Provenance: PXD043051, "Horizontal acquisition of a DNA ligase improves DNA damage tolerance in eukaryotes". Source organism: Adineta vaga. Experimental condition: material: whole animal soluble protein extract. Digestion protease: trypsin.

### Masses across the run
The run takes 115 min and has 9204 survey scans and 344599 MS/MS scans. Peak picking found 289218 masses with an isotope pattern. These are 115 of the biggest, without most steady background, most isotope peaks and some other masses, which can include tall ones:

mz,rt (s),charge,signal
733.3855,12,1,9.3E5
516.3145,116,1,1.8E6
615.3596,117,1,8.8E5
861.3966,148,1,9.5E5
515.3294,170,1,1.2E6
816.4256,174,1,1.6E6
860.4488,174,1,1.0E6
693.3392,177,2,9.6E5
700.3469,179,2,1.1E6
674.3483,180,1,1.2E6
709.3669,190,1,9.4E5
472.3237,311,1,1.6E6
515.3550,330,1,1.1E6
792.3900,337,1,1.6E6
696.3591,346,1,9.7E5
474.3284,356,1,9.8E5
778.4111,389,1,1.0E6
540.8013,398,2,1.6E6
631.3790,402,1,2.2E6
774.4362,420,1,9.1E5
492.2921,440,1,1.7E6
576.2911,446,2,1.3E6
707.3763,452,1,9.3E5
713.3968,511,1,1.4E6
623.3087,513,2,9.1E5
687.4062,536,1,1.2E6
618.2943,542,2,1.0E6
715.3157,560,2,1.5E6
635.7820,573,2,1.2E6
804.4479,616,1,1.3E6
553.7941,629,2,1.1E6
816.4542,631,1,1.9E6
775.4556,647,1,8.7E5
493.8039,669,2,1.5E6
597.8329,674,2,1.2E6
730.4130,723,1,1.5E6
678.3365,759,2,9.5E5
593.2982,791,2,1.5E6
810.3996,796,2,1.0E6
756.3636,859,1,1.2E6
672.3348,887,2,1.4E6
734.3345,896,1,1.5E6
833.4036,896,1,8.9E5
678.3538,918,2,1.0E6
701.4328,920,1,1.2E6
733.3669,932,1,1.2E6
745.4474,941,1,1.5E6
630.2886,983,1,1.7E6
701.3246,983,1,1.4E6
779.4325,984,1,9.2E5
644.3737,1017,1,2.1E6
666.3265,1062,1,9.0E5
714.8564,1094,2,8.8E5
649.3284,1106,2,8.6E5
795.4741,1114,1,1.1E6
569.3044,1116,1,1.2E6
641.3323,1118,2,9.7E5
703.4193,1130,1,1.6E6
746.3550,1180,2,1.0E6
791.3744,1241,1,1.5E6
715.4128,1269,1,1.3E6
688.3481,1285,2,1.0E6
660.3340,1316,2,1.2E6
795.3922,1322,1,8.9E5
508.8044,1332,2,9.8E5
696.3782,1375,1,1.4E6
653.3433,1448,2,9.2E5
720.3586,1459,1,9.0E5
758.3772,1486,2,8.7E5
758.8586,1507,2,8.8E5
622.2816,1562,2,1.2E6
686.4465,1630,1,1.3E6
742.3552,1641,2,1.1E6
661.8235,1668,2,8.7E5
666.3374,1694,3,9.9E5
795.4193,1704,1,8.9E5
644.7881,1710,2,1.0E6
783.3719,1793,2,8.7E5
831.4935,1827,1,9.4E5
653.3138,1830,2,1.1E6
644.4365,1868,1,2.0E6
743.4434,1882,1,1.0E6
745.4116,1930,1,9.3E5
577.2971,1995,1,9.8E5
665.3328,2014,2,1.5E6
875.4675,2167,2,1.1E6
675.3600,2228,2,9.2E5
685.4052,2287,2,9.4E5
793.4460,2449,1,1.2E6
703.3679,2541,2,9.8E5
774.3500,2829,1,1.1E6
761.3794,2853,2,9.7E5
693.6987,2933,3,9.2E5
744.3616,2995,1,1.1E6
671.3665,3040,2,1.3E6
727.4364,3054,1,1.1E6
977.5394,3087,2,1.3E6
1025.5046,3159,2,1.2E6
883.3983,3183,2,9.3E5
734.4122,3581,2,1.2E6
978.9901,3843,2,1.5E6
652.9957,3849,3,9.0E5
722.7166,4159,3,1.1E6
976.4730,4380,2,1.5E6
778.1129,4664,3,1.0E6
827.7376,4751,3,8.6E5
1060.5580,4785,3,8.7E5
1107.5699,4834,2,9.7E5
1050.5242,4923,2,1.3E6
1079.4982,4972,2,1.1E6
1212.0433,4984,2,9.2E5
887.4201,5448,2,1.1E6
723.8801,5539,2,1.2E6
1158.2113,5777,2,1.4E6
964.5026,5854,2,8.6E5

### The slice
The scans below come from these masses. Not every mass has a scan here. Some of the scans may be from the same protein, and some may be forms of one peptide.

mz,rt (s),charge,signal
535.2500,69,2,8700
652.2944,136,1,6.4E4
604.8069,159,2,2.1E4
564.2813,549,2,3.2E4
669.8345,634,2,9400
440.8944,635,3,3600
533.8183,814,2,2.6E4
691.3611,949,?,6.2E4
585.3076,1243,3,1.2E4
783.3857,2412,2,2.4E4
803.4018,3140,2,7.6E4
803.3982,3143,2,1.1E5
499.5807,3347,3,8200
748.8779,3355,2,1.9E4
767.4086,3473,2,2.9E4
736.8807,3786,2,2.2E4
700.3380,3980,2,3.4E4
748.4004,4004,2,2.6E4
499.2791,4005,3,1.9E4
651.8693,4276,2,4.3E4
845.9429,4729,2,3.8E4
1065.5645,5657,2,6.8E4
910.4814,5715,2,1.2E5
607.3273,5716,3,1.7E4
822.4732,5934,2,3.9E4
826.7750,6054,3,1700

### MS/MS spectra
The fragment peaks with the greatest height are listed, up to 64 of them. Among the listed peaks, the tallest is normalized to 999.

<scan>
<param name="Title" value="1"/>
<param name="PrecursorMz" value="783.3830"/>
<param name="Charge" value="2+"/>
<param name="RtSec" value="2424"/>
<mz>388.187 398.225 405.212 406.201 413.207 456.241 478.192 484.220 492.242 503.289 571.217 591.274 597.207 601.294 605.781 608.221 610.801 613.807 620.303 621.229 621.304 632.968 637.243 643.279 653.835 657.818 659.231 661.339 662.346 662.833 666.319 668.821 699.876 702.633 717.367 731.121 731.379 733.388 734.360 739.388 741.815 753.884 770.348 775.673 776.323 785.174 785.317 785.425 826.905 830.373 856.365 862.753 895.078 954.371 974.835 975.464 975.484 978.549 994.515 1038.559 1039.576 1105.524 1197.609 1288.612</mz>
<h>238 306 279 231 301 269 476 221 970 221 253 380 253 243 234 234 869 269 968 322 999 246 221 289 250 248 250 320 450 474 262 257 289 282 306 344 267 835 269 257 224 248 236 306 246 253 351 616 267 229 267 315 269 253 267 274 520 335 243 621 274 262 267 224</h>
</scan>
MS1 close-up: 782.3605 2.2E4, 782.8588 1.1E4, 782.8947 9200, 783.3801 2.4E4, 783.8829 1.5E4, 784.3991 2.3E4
Putative IDs:
#1 SFLNENQIQSETR: 0.99
Source protein: Uncharacterized protein (XAT740_LOCUS2278, A0A813RWF8, Adineta ricciae)
Annotation:
492.242 y4
620.303 y5
733.388 y6
975.484 y8
591.274 b5
405.212 y3
666.319 y11++
657.818 y11-NH3++
388.187 y3-NH3

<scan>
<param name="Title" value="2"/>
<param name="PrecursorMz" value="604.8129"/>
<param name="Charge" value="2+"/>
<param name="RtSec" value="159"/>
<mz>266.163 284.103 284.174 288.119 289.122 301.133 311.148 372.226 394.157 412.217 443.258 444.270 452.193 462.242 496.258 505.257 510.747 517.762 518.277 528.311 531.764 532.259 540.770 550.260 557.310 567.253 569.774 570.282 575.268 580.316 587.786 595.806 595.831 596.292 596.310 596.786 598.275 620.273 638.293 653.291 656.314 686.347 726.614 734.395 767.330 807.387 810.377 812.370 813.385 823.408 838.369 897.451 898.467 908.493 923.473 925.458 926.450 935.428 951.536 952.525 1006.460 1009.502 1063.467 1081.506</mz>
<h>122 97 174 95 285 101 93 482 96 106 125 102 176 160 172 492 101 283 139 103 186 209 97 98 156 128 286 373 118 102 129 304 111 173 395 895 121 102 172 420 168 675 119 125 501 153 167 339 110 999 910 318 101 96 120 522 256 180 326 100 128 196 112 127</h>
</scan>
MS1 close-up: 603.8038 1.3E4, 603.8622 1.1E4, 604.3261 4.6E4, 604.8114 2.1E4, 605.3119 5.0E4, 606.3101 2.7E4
Putative IDs:
#1 YHRPEEIHK: 0.45
#2 something else: 0.55
Source protein: SAP domain-containing protein (EDS130_LOCUS27160, A0A814YVN2, Adineta ricciae), if the peptide is right
Annotation:
925.458 b7
596.310 p-H2O++ isotope
812.370 b6
595.806 p-H2O++
531.764 b8++
284.174 y2
596.292 p-NH3++
734.395 y6-H2O
266.163 y2-H2O
301.133 b2
908.493 y7

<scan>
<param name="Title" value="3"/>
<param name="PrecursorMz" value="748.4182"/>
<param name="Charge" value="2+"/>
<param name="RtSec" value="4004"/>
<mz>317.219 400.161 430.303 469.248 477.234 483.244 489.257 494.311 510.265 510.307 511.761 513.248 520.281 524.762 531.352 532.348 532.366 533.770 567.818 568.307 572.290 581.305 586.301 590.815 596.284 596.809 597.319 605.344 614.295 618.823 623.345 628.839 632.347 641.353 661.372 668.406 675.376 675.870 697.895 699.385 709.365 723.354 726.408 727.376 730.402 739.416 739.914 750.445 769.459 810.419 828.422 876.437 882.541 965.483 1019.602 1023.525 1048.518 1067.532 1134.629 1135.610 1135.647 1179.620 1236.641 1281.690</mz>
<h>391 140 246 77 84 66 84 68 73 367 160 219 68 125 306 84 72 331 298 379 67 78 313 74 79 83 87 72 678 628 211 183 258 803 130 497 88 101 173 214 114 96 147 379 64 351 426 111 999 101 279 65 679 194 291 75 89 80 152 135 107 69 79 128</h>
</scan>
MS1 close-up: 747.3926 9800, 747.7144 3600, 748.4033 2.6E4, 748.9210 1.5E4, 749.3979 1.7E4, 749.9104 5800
Putative IDs:
#1 TLFDHITHTLGIK: 0.99
Source protein: SAP domain-containing protein (EDS130_LOCUS27160, A0A814YVN2, Adineta ricciae)
Annotation:
769.459 y7
641.353 y11++
882.541 y8
614.295 b5
618.823 b11++
668.406 y6
739.914 p-H2O++ isotope
317.219 y3
727.376 b6
510.307 y9++
739.416 p-H2O++
533.770 b9++
586.301 a5
531.352 y5
567.818 y10++
1019.602 y9
828.422 b7
632.347 y11-H2O++
430.303 y4
513.248 LFDH internal
699.385 a6
965.483 b8
697.895 y12++
1134.629 y10
400.161 FDH internal
1281.690 y11
524.762 b9-H2O++
709.365 b6-H2O
810.419 b7-H2O
1048.518 b9-H2O
477.234 b4
489.257 HITH internal
596.284 b5-H2O
1236.641 b11
581.305 b10-H2O++
1179.620 b10
483.244 b8++

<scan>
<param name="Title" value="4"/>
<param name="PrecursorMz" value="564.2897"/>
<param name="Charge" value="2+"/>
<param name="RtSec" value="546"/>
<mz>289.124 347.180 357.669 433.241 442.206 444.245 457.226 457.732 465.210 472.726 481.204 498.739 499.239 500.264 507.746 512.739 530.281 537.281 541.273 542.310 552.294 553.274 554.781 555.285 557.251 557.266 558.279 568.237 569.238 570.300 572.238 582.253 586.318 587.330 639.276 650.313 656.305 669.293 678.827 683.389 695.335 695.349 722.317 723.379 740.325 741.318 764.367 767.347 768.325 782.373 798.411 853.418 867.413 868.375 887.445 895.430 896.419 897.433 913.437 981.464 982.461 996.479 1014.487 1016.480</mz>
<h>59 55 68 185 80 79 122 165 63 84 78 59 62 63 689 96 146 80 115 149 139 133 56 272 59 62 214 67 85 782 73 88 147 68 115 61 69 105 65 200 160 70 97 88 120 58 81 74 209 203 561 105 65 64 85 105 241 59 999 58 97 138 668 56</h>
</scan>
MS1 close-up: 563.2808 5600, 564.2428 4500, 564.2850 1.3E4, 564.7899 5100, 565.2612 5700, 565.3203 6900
Putative IDs:
#1 LTDDLHSAQK: 0.99
Source protein: SAP domain-containing protein (EDS130_LOCUS27160, A0A814YVN2, Adineta ricciae)
Annotation:
913.437 y8
570.300 y5
507.746 y9++
1014.487 y9
798.411 y7
555.285 p-H2O++
896.419 y8-NH3
558.279 b5
782.373 b7
683.389 y6
433.241 y4
695.335 b6
530.281 a5
552.294 y5-H2O
996.479 y9-H2O
553.274 y5-NH3
457.226 y8++
895.430 y8-H2O
764.367 b7-H2O
481.204 DDLH internal
499.239 y9-NH3++
498.739 y9-H2O++
981.464 b9

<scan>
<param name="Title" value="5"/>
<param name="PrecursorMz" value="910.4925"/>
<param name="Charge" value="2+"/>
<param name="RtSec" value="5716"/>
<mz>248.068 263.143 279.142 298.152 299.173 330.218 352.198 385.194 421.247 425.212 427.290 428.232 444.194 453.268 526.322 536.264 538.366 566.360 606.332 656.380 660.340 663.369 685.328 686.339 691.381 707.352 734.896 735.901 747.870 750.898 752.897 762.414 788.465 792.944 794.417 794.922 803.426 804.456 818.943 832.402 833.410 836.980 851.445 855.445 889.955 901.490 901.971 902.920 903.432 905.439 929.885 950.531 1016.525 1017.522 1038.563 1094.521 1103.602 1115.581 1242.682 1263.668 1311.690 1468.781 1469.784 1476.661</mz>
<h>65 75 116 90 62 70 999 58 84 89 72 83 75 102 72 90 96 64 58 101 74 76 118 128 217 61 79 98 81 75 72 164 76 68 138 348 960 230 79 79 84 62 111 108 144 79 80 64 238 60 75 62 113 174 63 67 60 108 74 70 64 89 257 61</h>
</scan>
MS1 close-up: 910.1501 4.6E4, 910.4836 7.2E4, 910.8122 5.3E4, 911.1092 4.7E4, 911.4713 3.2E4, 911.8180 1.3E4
Putative IDs:
#1 TIHPELLLAFTFFDR: 0.99
Source protein: a variant or close relative of SAP domain-containing protein (EDS130_LOCUS27160, A0A814YVN2, Adineta ricciae)
Annotation:
352.198 b3
803.426 y13++
794.922 y13-NH3++
903.432 y7
804.456 b7
691.381 b6
794.417 y13-H2O++
685.328 y5
1016.525 y8
851.445 y14-NH3++
1468.781 y12
833.410 y6 isotope
901.971 p-NH3++
734.896 y12++
832.402 y6
901.490 p-H2O++
1242.682 y10

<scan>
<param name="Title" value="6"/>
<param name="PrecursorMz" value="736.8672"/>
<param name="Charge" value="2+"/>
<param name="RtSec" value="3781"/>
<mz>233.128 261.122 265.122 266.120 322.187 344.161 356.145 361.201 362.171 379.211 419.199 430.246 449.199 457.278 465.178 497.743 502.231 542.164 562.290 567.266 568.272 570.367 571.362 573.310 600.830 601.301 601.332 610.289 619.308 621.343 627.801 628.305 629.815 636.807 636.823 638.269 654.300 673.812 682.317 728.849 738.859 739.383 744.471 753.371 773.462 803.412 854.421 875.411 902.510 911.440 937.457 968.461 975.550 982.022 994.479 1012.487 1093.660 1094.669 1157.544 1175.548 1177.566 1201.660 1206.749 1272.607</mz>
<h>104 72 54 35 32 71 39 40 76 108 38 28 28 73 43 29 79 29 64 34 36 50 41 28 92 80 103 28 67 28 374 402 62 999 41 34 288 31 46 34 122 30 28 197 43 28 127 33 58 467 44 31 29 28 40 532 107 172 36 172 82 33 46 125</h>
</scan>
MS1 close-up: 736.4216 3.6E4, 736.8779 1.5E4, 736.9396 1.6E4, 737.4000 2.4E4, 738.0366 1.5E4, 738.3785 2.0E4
Putative IDs:
#1 SLPYTGTVSNMFR: 0.99
Source protein: a variant or close relative of SAP domain-containing protein (EDS130_LOCUS27160, A0A814YVN2, Adineta ricciae)
Annotation:
636.807 y11++
1012.487 y9
911.440 y8
628.305 y11-H2O++ isotope
627.801 y11-H2O++
654.300 y5
753.371 y6
1175.548 y10
854.421 y7
1272.607 y11
233.128 PY-CO internal
601.301 b6-H2O
362.171 PYT internal
261.122 PY internal
344.161 PYT-H2O internal
619.308 b6
562.290 b5
994.479 y9-H2O
419.199 y7-NH3++
1157.544 y10-H2O
567.266 y4
322.187 y2
497.743 y9-H2O++

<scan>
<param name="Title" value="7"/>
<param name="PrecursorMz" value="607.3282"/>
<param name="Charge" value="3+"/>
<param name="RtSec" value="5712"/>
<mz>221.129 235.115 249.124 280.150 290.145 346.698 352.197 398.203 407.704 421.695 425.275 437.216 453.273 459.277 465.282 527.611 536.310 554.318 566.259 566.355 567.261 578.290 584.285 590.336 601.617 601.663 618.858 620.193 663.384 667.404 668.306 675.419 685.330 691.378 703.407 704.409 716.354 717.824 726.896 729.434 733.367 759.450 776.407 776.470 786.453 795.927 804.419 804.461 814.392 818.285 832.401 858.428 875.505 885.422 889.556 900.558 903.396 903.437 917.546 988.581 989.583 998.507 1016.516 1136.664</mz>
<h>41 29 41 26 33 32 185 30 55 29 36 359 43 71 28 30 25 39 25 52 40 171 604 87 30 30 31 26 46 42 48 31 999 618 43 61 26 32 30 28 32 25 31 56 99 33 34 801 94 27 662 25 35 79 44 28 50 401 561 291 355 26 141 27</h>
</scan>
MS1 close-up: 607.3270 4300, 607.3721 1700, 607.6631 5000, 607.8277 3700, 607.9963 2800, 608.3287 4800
Same neutral mass as scan 5, in a different charge state and at about the same time. Shared peaks include that scan's b3, b6, b7, y5, y6, y7 and y8.
Putative IDs:
#1 TIHPELLLAFTFFDR: 0.99
Source protein: a variant or close relative of SAP domain-containing protein (EDS130_LOCUS27160, A0A814YVN2, Adineta ricciae)
Annotation:
685.330 y5
804.461 b7
832.401 y6
691.378 b6
584.285 y4
917.546 b8
903.437 y7
437.216 y3
989.583 b9 isotope
988.581 b9
352.197 b3
578.290 b5
1016.516 y8
786.453 b7-H2O
814.392 y6-H2O
885.422 y7-H2O
459.277 b8++
776.470 a7
407.704 y6-H2O++
566.355 PELLL internal
668.306 y5-NH3
663.384 a6
889.556 a8
453.273 PELL internal
249.124 FT internal
221.129 FT-CO internal
567.261 y4-NH3
290.145 y2
618.858 b11++
998.507 y8-H2O

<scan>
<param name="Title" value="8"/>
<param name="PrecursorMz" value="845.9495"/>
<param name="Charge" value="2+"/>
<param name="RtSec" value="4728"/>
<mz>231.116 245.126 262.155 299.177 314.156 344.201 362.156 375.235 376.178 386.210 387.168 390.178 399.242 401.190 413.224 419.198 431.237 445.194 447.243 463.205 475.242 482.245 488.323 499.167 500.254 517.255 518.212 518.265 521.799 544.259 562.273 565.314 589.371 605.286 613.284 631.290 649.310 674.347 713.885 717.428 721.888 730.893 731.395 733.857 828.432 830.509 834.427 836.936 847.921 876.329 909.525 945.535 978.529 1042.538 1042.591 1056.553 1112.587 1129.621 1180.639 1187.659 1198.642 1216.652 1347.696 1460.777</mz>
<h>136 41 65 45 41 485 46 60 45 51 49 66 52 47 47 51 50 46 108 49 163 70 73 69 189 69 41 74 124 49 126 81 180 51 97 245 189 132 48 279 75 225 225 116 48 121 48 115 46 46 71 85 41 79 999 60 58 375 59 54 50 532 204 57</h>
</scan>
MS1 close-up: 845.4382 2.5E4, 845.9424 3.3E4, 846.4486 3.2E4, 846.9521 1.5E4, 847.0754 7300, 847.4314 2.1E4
Putative IDs:
#1 VMLMSSPDIQTLISR: 0.99
Source protein: SAP domain-containing protein (EDS130_LOCUS27160, A0A814YVN2, Adineta ricciae)
Annotation:
1042.591 y9
1216.652 y11
344.201 b3
1129.621 y10
717.428 y6
631.290 b6-H2O
731.395 y13++ isotope
730.893 y13++
1347.696 y12
649.310 b6
589.371 y5
475.242 b4
231.116 b2
674.347 y12++
562.273 b5
521.799 y9++
830.509 y7
836.936 p-H2O++
447.243 a4
945.535 y8
565.314 y10++
721.888 y13-H2O++
488.323 y4
262.155 y2
375.235 y3
1112.587 y10-NH3
1460.777 y13
419.198 LMSS internal
1198.642 y11-H2O
463.205 MLMS internal
544.259 b5-H2O
245.126 y2-NH3

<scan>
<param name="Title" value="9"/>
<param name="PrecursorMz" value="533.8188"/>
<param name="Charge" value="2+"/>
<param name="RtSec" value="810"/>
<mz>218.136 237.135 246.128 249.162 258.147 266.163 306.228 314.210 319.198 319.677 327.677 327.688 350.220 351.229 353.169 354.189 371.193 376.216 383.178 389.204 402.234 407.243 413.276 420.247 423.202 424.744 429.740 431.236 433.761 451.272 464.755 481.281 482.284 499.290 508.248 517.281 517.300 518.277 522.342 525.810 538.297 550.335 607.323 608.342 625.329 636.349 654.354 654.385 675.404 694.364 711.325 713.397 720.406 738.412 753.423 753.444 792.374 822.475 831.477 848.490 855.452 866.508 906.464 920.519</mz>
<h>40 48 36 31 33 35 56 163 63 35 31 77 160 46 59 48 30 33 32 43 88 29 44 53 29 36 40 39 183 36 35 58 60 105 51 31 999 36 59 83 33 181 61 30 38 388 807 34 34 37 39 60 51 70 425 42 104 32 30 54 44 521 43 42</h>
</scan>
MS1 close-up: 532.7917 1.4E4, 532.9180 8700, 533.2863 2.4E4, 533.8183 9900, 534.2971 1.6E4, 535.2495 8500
Putative IDs:
#1 SILVHPTTAK: 0.99
Source protein: SAP domain-containing protein (EDS130_LOCUS27160, A0A814YVN2, Adineta ricciae)
Annotation:
517.300 y5
654.354 y6
866.508 y8
753.423 y7
636.349 y6-H2O
433.761 y8++
550.335 b5
314.210 b3
350.220 LVH internal
499.290 y5-H2O
402.234 y4-H2O
319.198 y3
522.342 a5
848.490 y8-H2O
420.247 y4
237.135 VH internal
413.276 b4
920.519 b9
327.677 y6++
831.477 b8-H2O
371.193 PTTA internal

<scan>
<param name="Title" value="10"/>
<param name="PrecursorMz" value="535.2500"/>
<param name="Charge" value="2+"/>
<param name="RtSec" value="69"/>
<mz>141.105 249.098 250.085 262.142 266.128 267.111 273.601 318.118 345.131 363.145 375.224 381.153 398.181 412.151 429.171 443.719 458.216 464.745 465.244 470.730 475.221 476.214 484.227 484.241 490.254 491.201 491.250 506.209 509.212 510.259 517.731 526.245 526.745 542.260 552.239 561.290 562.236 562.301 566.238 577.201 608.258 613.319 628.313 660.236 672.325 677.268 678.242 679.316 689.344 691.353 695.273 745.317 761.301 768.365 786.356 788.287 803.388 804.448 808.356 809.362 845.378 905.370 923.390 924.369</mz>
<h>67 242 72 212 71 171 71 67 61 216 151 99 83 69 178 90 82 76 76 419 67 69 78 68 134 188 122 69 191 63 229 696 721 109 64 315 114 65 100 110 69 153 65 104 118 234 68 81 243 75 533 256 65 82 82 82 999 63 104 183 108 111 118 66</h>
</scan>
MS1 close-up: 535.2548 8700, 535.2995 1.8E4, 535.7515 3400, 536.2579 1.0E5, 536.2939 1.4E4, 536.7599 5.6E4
Putative IDs:
#1 EHNQADIDK: 0.99
Source protein: SAP domain-containing protein (EDS130_LOCUS27160, A0A814YVN2, Adineta ricciae)
Annotation:
803.388 y7
526.745 p-NH3++
526.245 p-H2O++
695.273 b6
470.730 y8++
561.290 y5
689.344 y6
249.098 b2-H2O
677.268 b6-H2O
363.145 b3-H2O
262.142 y2
509.212 b4
491.201 b4-H2O
429.171 NQAD internal
267.111 b2
375.224 y3
490.254 y4
923.390 b8
672.325 y6-NH3
562.236 b5-H2O
905.370 b8-H2O
808.356 b7
381.153 b3
786.356 y7-NH3
678.242 b6-NH3

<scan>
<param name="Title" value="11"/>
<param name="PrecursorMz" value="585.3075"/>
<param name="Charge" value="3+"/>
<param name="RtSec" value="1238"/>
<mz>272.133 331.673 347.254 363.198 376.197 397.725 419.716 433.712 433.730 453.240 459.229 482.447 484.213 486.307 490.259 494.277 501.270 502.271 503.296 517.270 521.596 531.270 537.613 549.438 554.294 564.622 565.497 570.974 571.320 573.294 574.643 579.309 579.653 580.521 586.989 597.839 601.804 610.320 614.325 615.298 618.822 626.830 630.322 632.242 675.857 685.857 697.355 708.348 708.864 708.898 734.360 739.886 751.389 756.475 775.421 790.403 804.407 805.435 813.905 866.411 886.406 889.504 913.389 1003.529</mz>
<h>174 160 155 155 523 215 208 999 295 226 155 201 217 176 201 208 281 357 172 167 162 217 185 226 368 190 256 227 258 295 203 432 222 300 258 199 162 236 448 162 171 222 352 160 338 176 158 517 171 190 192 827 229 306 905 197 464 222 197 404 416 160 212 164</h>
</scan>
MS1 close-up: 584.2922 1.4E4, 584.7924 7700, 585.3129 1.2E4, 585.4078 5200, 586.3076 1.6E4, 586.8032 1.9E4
Putative IDs:
#1 LRDTQHDLKELEEK: 0.99
Source protein: SAP domain-containing protein (EDS130_LOCUS27160, A0A814YVN2, Adineta ricciae)
Annotation:
433.712 b7++
775.421 y6
739.886 b12++
376.197 b6++
804.407 b13++
614.325 b5
579.309 p-H2O+++
866.411 b7
554.294 b9++
502.271 y8++
751.389 b6
494.277 HDLK internal
490.259 b8++
734.360 b6-NH3
618.822 b10++
1003.529 y8

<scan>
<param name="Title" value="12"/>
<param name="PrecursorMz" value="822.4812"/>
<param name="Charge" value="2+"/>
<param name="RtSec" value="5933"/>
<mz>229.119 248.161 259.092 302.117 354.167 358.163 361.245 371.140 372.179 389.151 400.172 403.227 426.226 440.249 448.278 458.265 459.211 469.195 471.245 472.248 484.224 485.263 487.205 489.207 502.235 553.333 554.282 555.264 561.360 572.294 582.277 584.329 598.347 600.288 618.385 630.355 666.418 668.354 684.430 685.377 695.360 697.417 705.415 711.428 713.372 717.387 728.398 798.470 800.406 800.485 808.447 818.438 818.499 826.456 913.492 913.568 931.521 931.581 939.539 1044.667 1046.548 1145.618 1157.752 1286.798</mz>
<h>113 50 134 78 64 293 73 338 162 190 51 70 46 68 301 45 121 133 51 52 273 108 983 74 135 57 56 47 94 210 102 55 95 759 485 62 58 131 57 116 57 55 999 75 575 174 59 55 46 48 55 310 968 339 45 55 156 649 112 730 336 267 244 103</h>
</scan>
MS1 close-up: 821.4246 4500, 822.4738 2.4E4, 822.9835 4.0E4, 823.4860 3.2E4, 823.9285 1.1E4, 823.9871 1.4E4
Putative IDs:
#1 DLEEILLLSGLSLTK: 0.99
Source protein: a variant or close relative of SAP domain-containing protein (EDS130_LOCUS27160, A0A814YVN2, Adineta ricciae)
Annotation:
705.415 y7
487.205 b4
818.499 y8
600.288 b5
1044.667 y10
931.581 y9
713.372 b6
618.385 y6
826.456 b7
448.278 y4
358.163 b3
1157.752 y11
572.294 a5
372.179 LEE internal
259.092 EE internal
469.195 b4-H2O
459.211 a4
685.377 a6
229.119 b2
939.539 b8
485.263 LEEI internal
1286.798 y12
582.277 b5-H2O
561.360 y5
361.245 y3
354.167 LEE-H2O internal
695.360 b6-H2O
913.568 y9-H2O
808.447 b7-H2O
248.161 y2
800.485 y8-H2O

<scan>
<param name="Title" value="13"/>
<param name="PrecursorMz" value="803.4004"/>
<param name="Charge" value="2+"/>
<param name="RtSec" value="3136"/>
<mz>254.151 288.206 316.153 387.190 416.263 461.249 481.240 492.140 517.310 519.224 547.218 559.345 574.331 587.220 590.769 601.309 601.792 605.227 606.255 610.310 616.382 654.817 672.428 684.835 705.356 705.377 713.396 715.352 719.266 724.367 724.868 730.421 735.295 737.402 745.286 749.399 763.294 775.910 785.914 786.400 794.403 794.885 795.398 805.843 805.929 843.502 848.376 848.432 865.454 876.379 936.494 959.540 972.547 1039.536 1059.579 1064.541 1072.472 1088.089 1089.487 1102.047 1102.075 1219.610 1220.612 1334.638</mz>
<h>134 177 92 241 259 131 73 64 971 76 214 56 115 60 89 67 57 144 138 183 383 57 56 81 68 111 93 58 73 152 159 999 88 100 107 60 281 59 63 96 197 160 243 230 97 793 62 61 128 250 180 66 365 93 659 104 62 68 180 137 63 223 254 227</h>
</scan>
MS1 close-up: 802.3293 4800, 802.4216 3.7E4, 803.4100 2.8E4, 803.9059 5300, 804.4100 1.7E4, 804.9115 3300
Putative IDs:
#1 ASLDC[+57.0215]SELNVTQIR: 0.99
Source protein: SAP domain-containing protein (EDS130_LOCUS27160, A0A814YVN2, Adineta ricciae)
Annotation:
730.421 y6
517.310 y4
843.502 y7
1059.579 y9
616.382 y5
972.547 y8
763.294 b7
416.263 y3
1220.612 y10 isotope
876.379 b8
387.190 b4
1334.638 y11
1219.610 y10
547.218 b5
794.403 p-H2O++
610.310 y10++
1089.487 b10
288.206 y2
794.885 p-NH3++
724.868 y12++ isotope
724.367 y12++
254.151 b3-H2O
745.286 b7-H2O
713.396 y6-NH3
316.153 SLD internal
735.295 a7
519.224 a5
601.309 y10-H2O++
492.140 DC[+57.0215]SE internal
1072.472 b10-NH3
715.352 y12-H2O++
601.792 y10-NH3++

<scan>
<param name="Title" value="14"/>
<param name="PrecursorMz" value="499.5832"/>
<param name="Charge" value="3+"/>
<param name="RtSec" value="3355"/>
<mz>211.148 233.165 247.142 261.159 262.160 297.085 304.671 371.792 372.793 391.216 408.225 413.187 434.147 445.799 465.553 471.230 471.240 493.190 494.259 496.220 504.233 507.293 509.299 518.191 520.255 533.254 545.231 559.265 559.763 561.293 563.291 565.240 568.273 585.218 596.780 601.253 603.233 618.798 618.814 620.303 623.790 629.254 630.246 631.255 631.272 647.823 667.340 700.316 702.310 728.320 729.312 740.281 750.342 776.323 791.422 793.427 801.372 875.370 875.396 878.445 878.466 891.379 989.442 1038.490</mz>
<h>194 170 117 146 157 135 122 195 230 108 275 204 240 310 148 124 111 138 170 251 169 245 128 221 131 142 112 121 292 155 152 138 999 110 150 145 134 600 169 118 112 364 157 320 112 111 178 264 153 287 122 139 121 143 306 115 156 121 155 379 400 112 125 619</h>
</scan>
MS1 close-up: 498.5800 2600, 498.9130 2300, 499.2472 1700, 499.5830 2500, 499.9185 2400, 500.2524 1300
Putative IDs:
#1 FITPC[+57.0215]SFHVFNK: 0.99
Source protein: SAP domain-containing protein (EDS130_LOCUS27160, A0A814YVN2, Adineta ricciae)
Annotation:
568.273 y9++
1038.490 y8
618.798 b10++
878.445 y7
629.254 PC[+57.0215]SFH internal
791.422 y6
559.763 y9-NH3++
728.320 PC[+57.0215]SFHV internal
408.225 y3
507.293 y4
233.165 a2
261.159 b2
559.265 y9-H2O++

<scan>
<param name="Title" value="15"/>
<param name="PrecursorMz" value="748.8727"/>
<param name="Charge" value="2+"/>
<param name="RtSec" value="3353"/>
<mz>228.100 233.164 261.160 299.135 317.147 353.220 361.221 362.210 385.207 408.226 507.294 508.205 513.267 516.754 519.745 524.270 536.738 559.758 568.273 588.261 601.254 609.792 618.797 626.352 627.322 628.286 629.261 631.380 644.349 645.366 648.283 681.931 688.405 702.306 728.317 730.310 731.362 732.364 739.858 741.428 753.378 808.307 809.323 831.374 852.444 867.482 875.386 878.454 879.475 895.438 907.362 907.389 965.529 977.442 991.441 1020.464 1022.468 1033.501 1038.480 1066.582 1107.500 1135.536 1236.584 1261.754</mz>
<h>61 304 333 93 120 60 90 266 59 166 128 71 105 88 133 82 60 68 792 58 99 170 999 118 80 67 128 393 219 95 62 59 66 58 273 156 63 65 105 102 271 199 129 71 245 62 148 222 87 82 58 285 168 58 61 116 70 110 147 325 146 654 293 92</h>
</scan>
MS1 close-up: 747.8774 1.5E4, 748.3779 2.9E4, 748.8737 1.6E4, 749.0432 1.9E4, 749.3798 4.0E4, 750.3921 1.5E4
Same neutral mass as scan 14, in a different charge state and at about the same time. Shared peaks include scan 14's b2, b10++, y3, y4, y7, y8 and y9++.
Putative IDs:
#1 FITPC[+57.0215]SFHVFNK: 0.99
Source protein: SAP domain-containing protein (EDS130_LOCUS27160, A0A814YVN2, Adineta ricciae)
Annotation:
618.797 b10++
568.273 y9++
1135.536 y9
261.160 b2
233.164 a2
1236.584 b10
728.317 PC[+57.0215]SFHV internal
362.210 b3
878.454 y7
644.349 y5
609.792 b10-H2O++
408.226 y3
1038.480 y8
519.745 y8++
507.294 y4
1020.464 y8-H2O
739.858 p-H2O++
627.322 y5-NH3
559.758 y9-NH3++

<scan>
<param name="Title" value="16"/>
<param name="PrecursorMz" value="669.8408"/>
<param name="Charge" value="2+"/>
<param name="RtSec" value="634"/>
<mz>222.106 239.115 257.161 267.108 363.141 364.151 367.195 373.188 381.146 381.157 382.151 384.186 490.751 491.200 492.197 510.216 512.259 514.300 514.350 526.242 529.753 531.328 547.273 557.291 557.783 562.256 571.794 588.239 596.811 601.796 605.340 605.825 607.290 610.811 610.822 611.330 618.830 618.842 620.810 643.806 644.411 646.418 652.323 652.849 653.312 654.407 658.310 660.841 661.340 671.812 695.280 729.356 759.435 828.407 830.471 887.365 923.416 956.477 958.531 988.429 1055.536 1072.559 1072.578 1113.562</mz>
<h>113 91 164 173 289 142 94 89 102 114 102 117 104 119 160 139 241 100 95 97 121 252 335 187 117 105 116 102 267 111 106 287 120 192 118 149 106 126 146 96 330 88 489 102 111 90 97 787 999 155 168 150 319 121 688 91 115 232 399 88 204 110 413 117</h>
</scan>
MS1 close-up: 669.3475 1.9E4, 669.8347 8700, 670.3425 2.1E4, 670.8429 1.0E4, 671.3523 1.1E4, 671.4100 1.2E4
Against scan 10, the neutral mass is about 269.18 Da heavier. Recurring here: that scan's b2, b3 and b6. Moved by the same mass: that scan's y2 to 531.328 (y4 here), y3 to 644.411 (y5 here), y4 to 759.435 (y6 here), y5 to 830.471 (y7 here), y6 to 958.531 (y8 here).
Putative IDs:
#1 EHNQADIDKLR: 0.99
Source protein: SAP domain-containing protein (EDS130_LOCUS27160, A0A814YVN2, Adineta ricciae)
Annotation:
661.340 p-NH3++
660.841 p-H2O++
830.471 y7
1072.578 y9
958.531 y8
644.411 y5
759.435 y6
363.141 b3-H2O
596.811 y10-NH3++
531.328 y4
1055.536 y9-NH3
267.108 b2
695.280 b6
491.200 b4-H2O
381.146 b3
514.300 y4-NH3
526.242 b9++
239.115 a2

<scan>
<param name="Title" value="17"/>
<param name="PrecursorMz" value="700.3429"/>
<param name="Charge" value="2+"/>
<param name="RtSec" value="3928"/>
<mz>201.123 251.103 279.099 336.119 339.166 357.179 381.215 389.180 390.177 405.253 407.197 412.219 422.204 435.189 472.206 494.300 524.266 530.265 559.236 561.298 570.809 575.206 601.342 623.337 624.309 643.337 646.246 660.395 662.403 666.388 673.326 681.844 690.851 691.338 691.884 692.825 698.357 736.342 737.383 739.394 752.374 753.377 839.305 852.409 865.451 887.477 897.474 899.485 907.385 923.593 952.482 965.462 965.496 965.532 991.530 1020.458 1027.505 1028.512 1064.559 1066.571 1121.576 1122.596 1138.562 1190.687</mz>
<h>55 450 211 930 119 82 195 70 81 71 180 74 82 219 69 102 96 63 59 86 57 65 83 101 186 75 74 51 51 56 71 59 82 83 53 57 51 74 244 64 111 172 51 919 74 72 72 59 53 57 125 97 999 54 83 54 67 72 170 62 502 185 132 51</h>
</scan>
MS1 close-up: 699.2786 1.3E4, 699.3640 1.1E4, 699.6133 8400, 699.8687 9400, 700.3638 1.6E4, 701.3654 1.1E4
Putative IDs:
#1 DYGVIDNEISFK: 0.99
Source protein: SAP domain-containing protein (EDS130_LOCUS27160, A0A814YVN2, Adineta ricciae)
Annotation:
965.496 y8
336.119 b3
852.409 y7
1121.576 y10
251.103 a2
737.383 y6
435.189 b4
279.099 b2
381.215 y3
1064.559 y9
339.166 NEI-H2O internal
494.300 y4
623.337 y5
524.266 y9-NH3++
561.298 y10++
691.338 p-H2O++
357.179 NEI internal
472.206 IDNE internal
530.265 b5-H2O
201.123 IS internal

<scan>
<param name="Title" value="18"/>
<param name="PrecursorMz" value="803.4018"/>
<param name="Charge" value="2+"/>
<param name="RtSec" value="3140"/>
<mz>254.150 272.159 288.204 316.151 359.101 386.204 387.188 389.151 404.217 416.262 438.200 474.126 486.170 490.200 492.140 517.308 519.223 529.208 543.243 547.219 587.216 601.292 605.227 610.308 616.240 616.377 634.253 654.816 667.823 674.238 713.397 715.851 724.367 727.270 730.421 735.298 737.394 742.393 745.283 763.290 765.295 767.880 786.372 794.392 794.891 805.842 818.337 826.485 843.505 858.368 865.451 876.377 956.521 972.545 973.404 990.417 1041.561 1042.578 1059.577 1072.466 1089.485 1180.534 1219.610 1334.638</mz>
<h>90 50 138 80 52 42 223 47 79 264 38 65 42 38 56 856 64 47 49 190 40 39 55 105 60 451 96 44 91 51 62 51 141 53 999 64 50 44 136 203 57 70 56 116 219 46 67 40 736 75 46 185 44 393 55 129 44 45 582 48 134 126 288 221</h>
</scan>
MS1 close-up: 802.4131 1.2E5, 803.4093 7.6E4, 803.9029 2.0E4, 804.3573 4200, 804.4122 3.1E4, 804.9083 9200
Same precursor as scan 13 and at about the same time. Shared peaks include that scan's y6, y7, y8, y9, y10, y10++, y11 and y12++.
Putative IDs:
#1 ASLDC[+57.0215]SELNVTQIR: 0.99
Source protein: SAP domain-containing protein (EDS130_LOCUS27160, A0A814YVN2, Adineta ricciae)
Annotation:
730.421 y6
517.308 y4
843.505 y7
1059.577 y9
616.377 y5
972.545 y8
1219.610 y10
416.262 y3
387.188 b4
1334.638 y11
794.891 p-NH3++
763.290 b7
547.219 b5
876.377 b8
724.367 y12++
288.204 y2
745.283 b7-H2O
1089.485 b10
990.417 b9
794.392 p-H2O++
610.308 y10++
634.253 b6
667.823 y11++
254.150 b3-H2O
316.151 SLD internal
858.368 b8-H2O
767.880 y13++
519.223 a5
735.298 a7
713.397 y6-NH3
616.240 b6-H2O
492.140 DC[+57.0215]SE internal
973.404 b9-NH3
715.851 y12-NH3++
272.159 b3
1072.466 b10-NH3
389.151 LDC[+57.0215] internal
529.208 b5-H2O
1041.561 y9-H2O
826.485 y7-NH3
490.200 C[+57.0215]SEL internal

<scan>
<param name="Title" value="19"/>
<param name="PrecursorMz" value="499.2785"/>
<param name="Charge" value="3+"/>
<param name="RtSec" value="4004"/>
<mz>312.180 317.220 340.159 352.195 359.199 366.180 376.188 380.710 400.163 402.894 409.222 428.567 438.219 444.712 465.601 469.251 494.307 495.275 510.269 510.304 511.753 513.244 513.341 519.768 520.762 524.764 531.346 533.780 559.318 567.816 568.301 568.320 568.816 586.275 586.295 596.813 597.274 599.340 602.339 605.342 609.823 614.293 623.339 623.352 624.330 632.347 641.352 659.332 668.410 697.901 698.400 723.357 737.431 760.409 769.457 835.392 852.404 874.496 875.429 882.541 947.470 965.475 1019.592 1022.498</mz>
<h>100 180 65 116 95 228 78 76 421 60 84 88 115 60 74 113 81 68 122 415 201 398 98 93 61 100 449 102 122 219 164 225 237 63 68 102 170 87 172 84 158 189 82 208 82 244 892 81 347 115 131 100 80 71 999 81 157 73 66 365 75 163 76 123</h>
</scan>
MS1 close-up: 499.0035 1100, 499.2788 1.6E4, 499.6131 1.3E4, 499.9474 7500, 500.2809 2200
Same neutral mass as scan 3, in a different charge state and at about the same time. Recurring here: scan 3's y6, y7, y8, y9, y9++, y10++, y11++ and y12++.
Putative IDs:
#1 TLFDHITHTLGIK: 0.99
Source protein: SAP domain-containing protein (EDS130_LOCUS27160, A0A814YVN2, Adineta ricciae)
Annotation:
769.457 y7
641.352 y11++
531.346 y5
400.163 FDH internal
510.304 y9++
513.244 LFDH internal
882.541 y8
668.410 y6
632.347 y11-H2O++
366.180 DHI internal
568.320 y10++ isotope
567.816 y10++
614.293 b5
317.220 y3
965.475 b8
609.823 b11-H2O++
698.400 y12++ isotope
352.195 HIT internal
697.901 y12++
524.764 b9-H2O++
513.341 y5-H2O
409.222 HTLG internal
376.188 LFD internal
1019.592 y9
947.470 b8-H2O
465.601 y12+++
586.295 a5
340.159 THT internal

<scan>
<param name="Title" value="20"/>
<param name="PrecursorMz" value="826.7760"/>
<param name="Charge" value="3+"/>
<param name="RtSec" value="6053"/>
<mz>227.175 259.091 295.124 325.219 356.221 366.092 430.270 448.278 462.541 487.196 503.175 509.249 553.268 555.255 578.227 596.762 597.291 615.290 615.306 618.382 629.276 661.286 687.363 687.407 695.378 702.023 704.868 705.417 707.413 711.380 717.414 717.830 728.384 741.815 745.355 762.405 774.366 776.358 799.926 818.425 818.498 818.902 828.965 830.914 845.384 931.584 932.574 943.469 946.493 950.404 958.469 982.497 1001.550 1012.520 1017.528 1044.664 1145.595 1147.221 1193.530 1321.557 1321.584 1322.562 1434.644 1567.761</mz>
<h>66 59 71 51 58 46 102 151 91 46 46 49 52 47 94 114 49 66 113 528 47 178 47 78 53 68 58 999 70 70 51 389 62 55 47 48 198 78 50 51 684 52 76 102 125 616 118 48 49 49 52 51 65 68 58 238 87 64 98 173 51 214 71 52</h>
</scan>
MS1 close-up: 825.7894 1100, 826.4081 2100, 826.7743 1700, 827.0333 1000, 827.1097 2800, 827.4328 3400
Compared with scan 12, the neutral mass is about 834.36 Da heavier. Recurring here: scan 12's y4, y6, y7, y8, y9 and y10. Moved by the same mass: that scan's b4 to 1321.557 (b11 here), b5 to 1434.644 (b12 here).
Putative IDs:
#1 C[+39.9949]GYLTEKDLEEILLLSGLSLTK: 0.70
#2 something else: 0.30
Source protein: a variant or close relative of SAP domain-containing protein (EDS130_LOCUS27160, A0A814YVN2, Adineta ricciae), if the peptide is right
Annotation:
705.417 y7
818.498 y8
931.584 y9
618.382 y6
717.830 b12++
1044.664 y10
1322.562 b11 isotope
774.366 b13++
661.286 b11++
1321.557 b11
448.278 y4
596.762 b10++
830.914 b14++
430.270 y4-H2O
578.227 b5
687.407 y7-H2O
1434.644 b12
227.175 IL internal
259.091 EE internal
356.221 EIL internal
950.404 b8

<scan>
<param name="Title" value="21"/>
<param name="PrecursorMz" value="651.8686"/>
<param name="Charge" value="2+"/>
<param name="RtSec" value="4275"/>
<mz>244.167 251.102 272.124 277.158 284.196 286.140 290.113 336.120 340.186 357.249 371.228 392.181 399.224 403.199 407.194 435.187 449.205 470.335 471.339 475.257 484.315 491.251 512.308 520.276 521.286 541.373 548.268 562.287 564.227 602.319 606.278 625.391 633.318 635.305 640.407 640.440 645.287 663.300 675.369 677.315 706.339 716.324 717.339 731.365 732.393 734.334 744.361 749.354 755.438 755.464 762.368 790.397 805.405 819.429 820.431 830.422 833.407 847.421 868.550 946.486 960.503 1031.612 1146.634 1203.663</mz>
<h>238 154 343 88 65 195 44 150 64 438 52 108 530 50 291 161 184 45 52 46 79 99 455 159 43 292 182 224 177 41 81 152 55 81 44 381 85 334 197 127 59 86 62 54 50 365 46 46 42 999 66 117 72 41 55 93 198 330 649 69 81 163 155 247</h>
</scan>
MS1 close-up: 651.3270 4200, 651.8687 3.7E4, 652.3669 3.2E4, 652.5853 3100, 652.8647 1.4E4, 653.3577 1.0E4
Putative IDs:
#1 VGDYLDVAIIPK: 0.99
Source protein: 18 kDa Sin3-associated polypeptide (EDS130_LOCUS12980, A0A814BGK9, Adineta ricciae)
Annotation:
755.464 y7
868.550 y8
399.224 LDVA internal
357.249 y3
640.440 y6
272.124 b3
663.300 b6
541.373 y5
407.194 a4
1203.663 y11
244.167 y2
833.407 b8
286.140 DVA internal
449.205 GDYL internal
548.268 b5
1031.612 y9
435.187 b4
520.276 a5
1146.634 y10
336.120 GDY internal
392.181 DYL internal
491.251 YLDV internal
645.287 b6-H2O
635.305 a6
805.405 a8
946.486 b9
762.368 b7
284.196 VAI internal
744.361 b7-H2O
470.335 y4

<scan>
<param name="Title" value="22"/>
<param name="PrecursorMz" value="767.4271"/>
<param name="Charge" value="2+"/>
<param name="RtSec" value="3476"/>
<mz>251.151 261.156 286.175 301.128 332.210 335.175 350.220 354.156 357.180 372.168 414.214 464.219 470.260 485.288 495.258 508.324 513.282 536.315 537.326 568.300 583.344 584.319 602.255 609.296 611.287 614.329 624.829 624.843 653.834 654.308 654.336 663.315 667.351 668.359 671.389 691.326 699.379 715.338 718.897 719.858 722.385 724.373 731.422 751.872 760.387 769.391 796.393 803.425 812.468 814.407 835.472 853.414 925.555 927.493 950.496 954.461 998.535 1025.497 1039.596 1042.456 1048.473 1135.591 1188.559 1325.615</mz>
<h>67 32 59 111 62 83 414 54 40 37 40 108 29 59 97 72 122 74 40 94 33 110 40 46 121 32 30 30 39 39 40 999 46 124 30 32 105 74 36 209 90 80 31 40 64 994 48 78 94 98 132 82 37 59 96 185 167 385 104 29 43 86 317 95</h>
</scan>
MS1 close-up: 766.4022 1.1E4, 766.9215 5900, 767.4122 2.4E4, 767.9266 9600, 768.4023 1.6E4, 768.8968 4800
Putative IDs:
#1 VVSLHYLLNYANK: 0.99
Source protein: SAP domain-containing protein (EDS130_LOCUS27160, A0A814YVN2, Adineta ricciae)
Annotation:
998.535 y8
835.472 y7
668.359 y11++
699.379 b6
1039.596 b9
495.258 y4
812.468 b7
568.300 y9++
722.385 y6
1135.591 y9
536.315 b5
508.324 a5
286.175 b3
609.296 y5
925.555 b8
261.156 y2
624.843 y10++
671.389 a6

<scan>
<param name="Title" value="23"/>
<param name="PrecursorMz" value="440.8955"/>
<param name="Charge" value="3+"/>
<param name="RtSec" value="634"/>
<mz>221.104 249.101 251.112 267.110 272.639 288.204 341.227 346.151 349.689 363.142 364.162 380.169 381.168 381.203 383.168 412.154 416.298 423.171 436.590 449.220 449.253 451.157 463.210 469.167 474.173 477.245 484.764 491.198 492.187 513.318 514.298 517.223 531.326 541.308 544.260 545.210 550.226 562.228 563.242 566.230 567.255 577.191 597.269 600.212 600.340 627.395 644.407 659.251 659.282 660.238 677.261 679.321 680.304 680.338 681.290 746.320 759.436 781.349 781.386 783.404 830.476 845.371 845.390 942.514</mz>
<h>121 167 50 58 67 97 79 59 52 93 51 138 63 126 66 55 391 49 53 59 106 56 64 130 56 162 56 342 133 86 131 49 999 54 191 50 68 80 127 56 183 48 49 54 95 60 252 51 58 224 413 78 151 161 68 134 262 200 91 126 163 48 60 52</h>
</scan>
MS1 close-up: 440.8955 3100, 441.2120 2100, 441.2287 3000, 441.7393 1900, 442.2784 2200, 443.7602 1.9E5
Putative IDs:
#1 [-18.0106]-EHNQADIDKLR: 0.45
#2 something else: 0.55
Source protein: SAP domain-containing protein (EDS130_LOCUS27160, A0A814YVN2, Adineta ricciae), if the peptide is right
Annotation:
531.326 y4
677.261 b6
416.298 y3
491.198 b4
759.436 y6
644.407 y5
660.238 b6-NH3
249.101 b2
830.476 y7
380.169 HNQ internal
514.298 y4-NH3
221.104 a2
288.204 y2
363.142 b3
513.318 y4-H2O
562.228 b5
474.173 b4-NH3
659.251 b6-H2O
545.210 b5-NH3

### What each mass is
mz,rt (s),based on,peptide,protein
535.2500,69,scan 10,EHNQADIDK,SAP domain-containing protein (A0A814YVN2)
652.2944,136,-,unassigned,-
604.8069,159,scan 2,YHRPEEIHK (only a guess),"SAP domain-containing protein (A0A814YVN2), if the peptide is right"
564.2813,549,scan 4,LTDDLHSAQK,SAP domain-containing protein (A0A814YVN2)
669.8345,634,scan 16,EHNQADIDKLR,SAP domain-containing protein (A0A814YVN2)
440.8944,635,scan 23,[-18.0106]-EHNQADIDKLR (only a guess),"SAP domain-containing protein (A0A814YVN2), if the peptide is right"
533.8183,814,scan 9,SILVHPTTAK,SAP domain-containing protein (A0A814YVN2)
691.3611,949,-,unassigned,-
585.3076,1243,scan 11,LRDTQHDLKELEEK,SAP domain-containing protein (A0A814YVN2)
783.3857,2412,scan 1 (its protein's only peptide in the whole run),SFLNENQIQSETR,Uncharacterized protein (A0A813RWF8) (rests on one peptide)
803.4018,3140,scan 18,ASLDC[+57.0215]SELNVTQIR,SAP domain-containing protein (A0A814YVN2)
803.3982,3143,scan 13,ASLDC[+57.0215]SELNVTQIR,SAP domain-containing protein (A0A814YVN2)
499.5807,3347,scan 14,FITPC[+57.0215]SFHVFNK,SAP domain-containing protein (A0A814YVN2)
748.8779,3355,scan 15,FITPC[+57.0215]SFHVFNK,SAP domain-containing protein (A0A814YVN2)
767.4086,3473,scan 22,VVSLHYLLNYANK,SAP domain-containing protein (A0A814YVN2)
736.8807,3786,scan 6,SLPYTGTVSNMFR,a variant or close relative of SAP domain-containing protein (A0A814YVN2)
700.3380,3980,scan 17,DYGVIDNEISFK,SAP domain-containing protein (A0A814YVN2)
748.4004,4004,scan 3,TLFDHITHTLGIK,SAP domain-containing protein (A0A814YVN2)
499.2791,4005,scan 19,TLFDHITHTLGIK,SAP domain-containing protein (A0A814YVN2)
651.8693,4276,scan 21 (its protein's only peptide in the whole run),VGDYLDVAIIPK,18 kDa Sin3-associated polypeptide (A0A814BGK9) (rests on one peptide)
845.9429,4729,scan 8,VMLMSSPDIQTLISR,SAP domain-containing protein (A0A814YVN2)
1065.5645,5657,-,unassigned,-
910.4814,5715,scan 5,TIHPELLLAFTFFDR,a variant or close relative of SAP domain-containing protein (A0A814YVN2)
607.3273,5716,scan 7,TIHPELLLAFTFFDR,a variant or close relative of SAP domain-containing protein (A0A814YVN2)
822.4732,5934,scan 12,DLEEILLLSGLSLTK,a variant or close relative of SAP domain-containing protein (A0A814YVN2)
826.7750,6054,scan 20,C[+39.9949]GYLTEKDLEEILLLSGLSLTK (uncertain),"a variant or close relative of SAP domain-containing protein (A0A814YVN2), if the peptide is right"

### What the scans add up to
- Scans 3, 4, 5, 6, 7, 8, 9, 10, 11, 12, 13, 14, 15, 16, 17, 18, 19 and 22: 14 peptides of SAP domain-containing protein (EDS130_LOCUS27160, A0A814YVN2, Adineta ricciae) or of its close relatives. Scans 2, 20 and 23 may belong here too.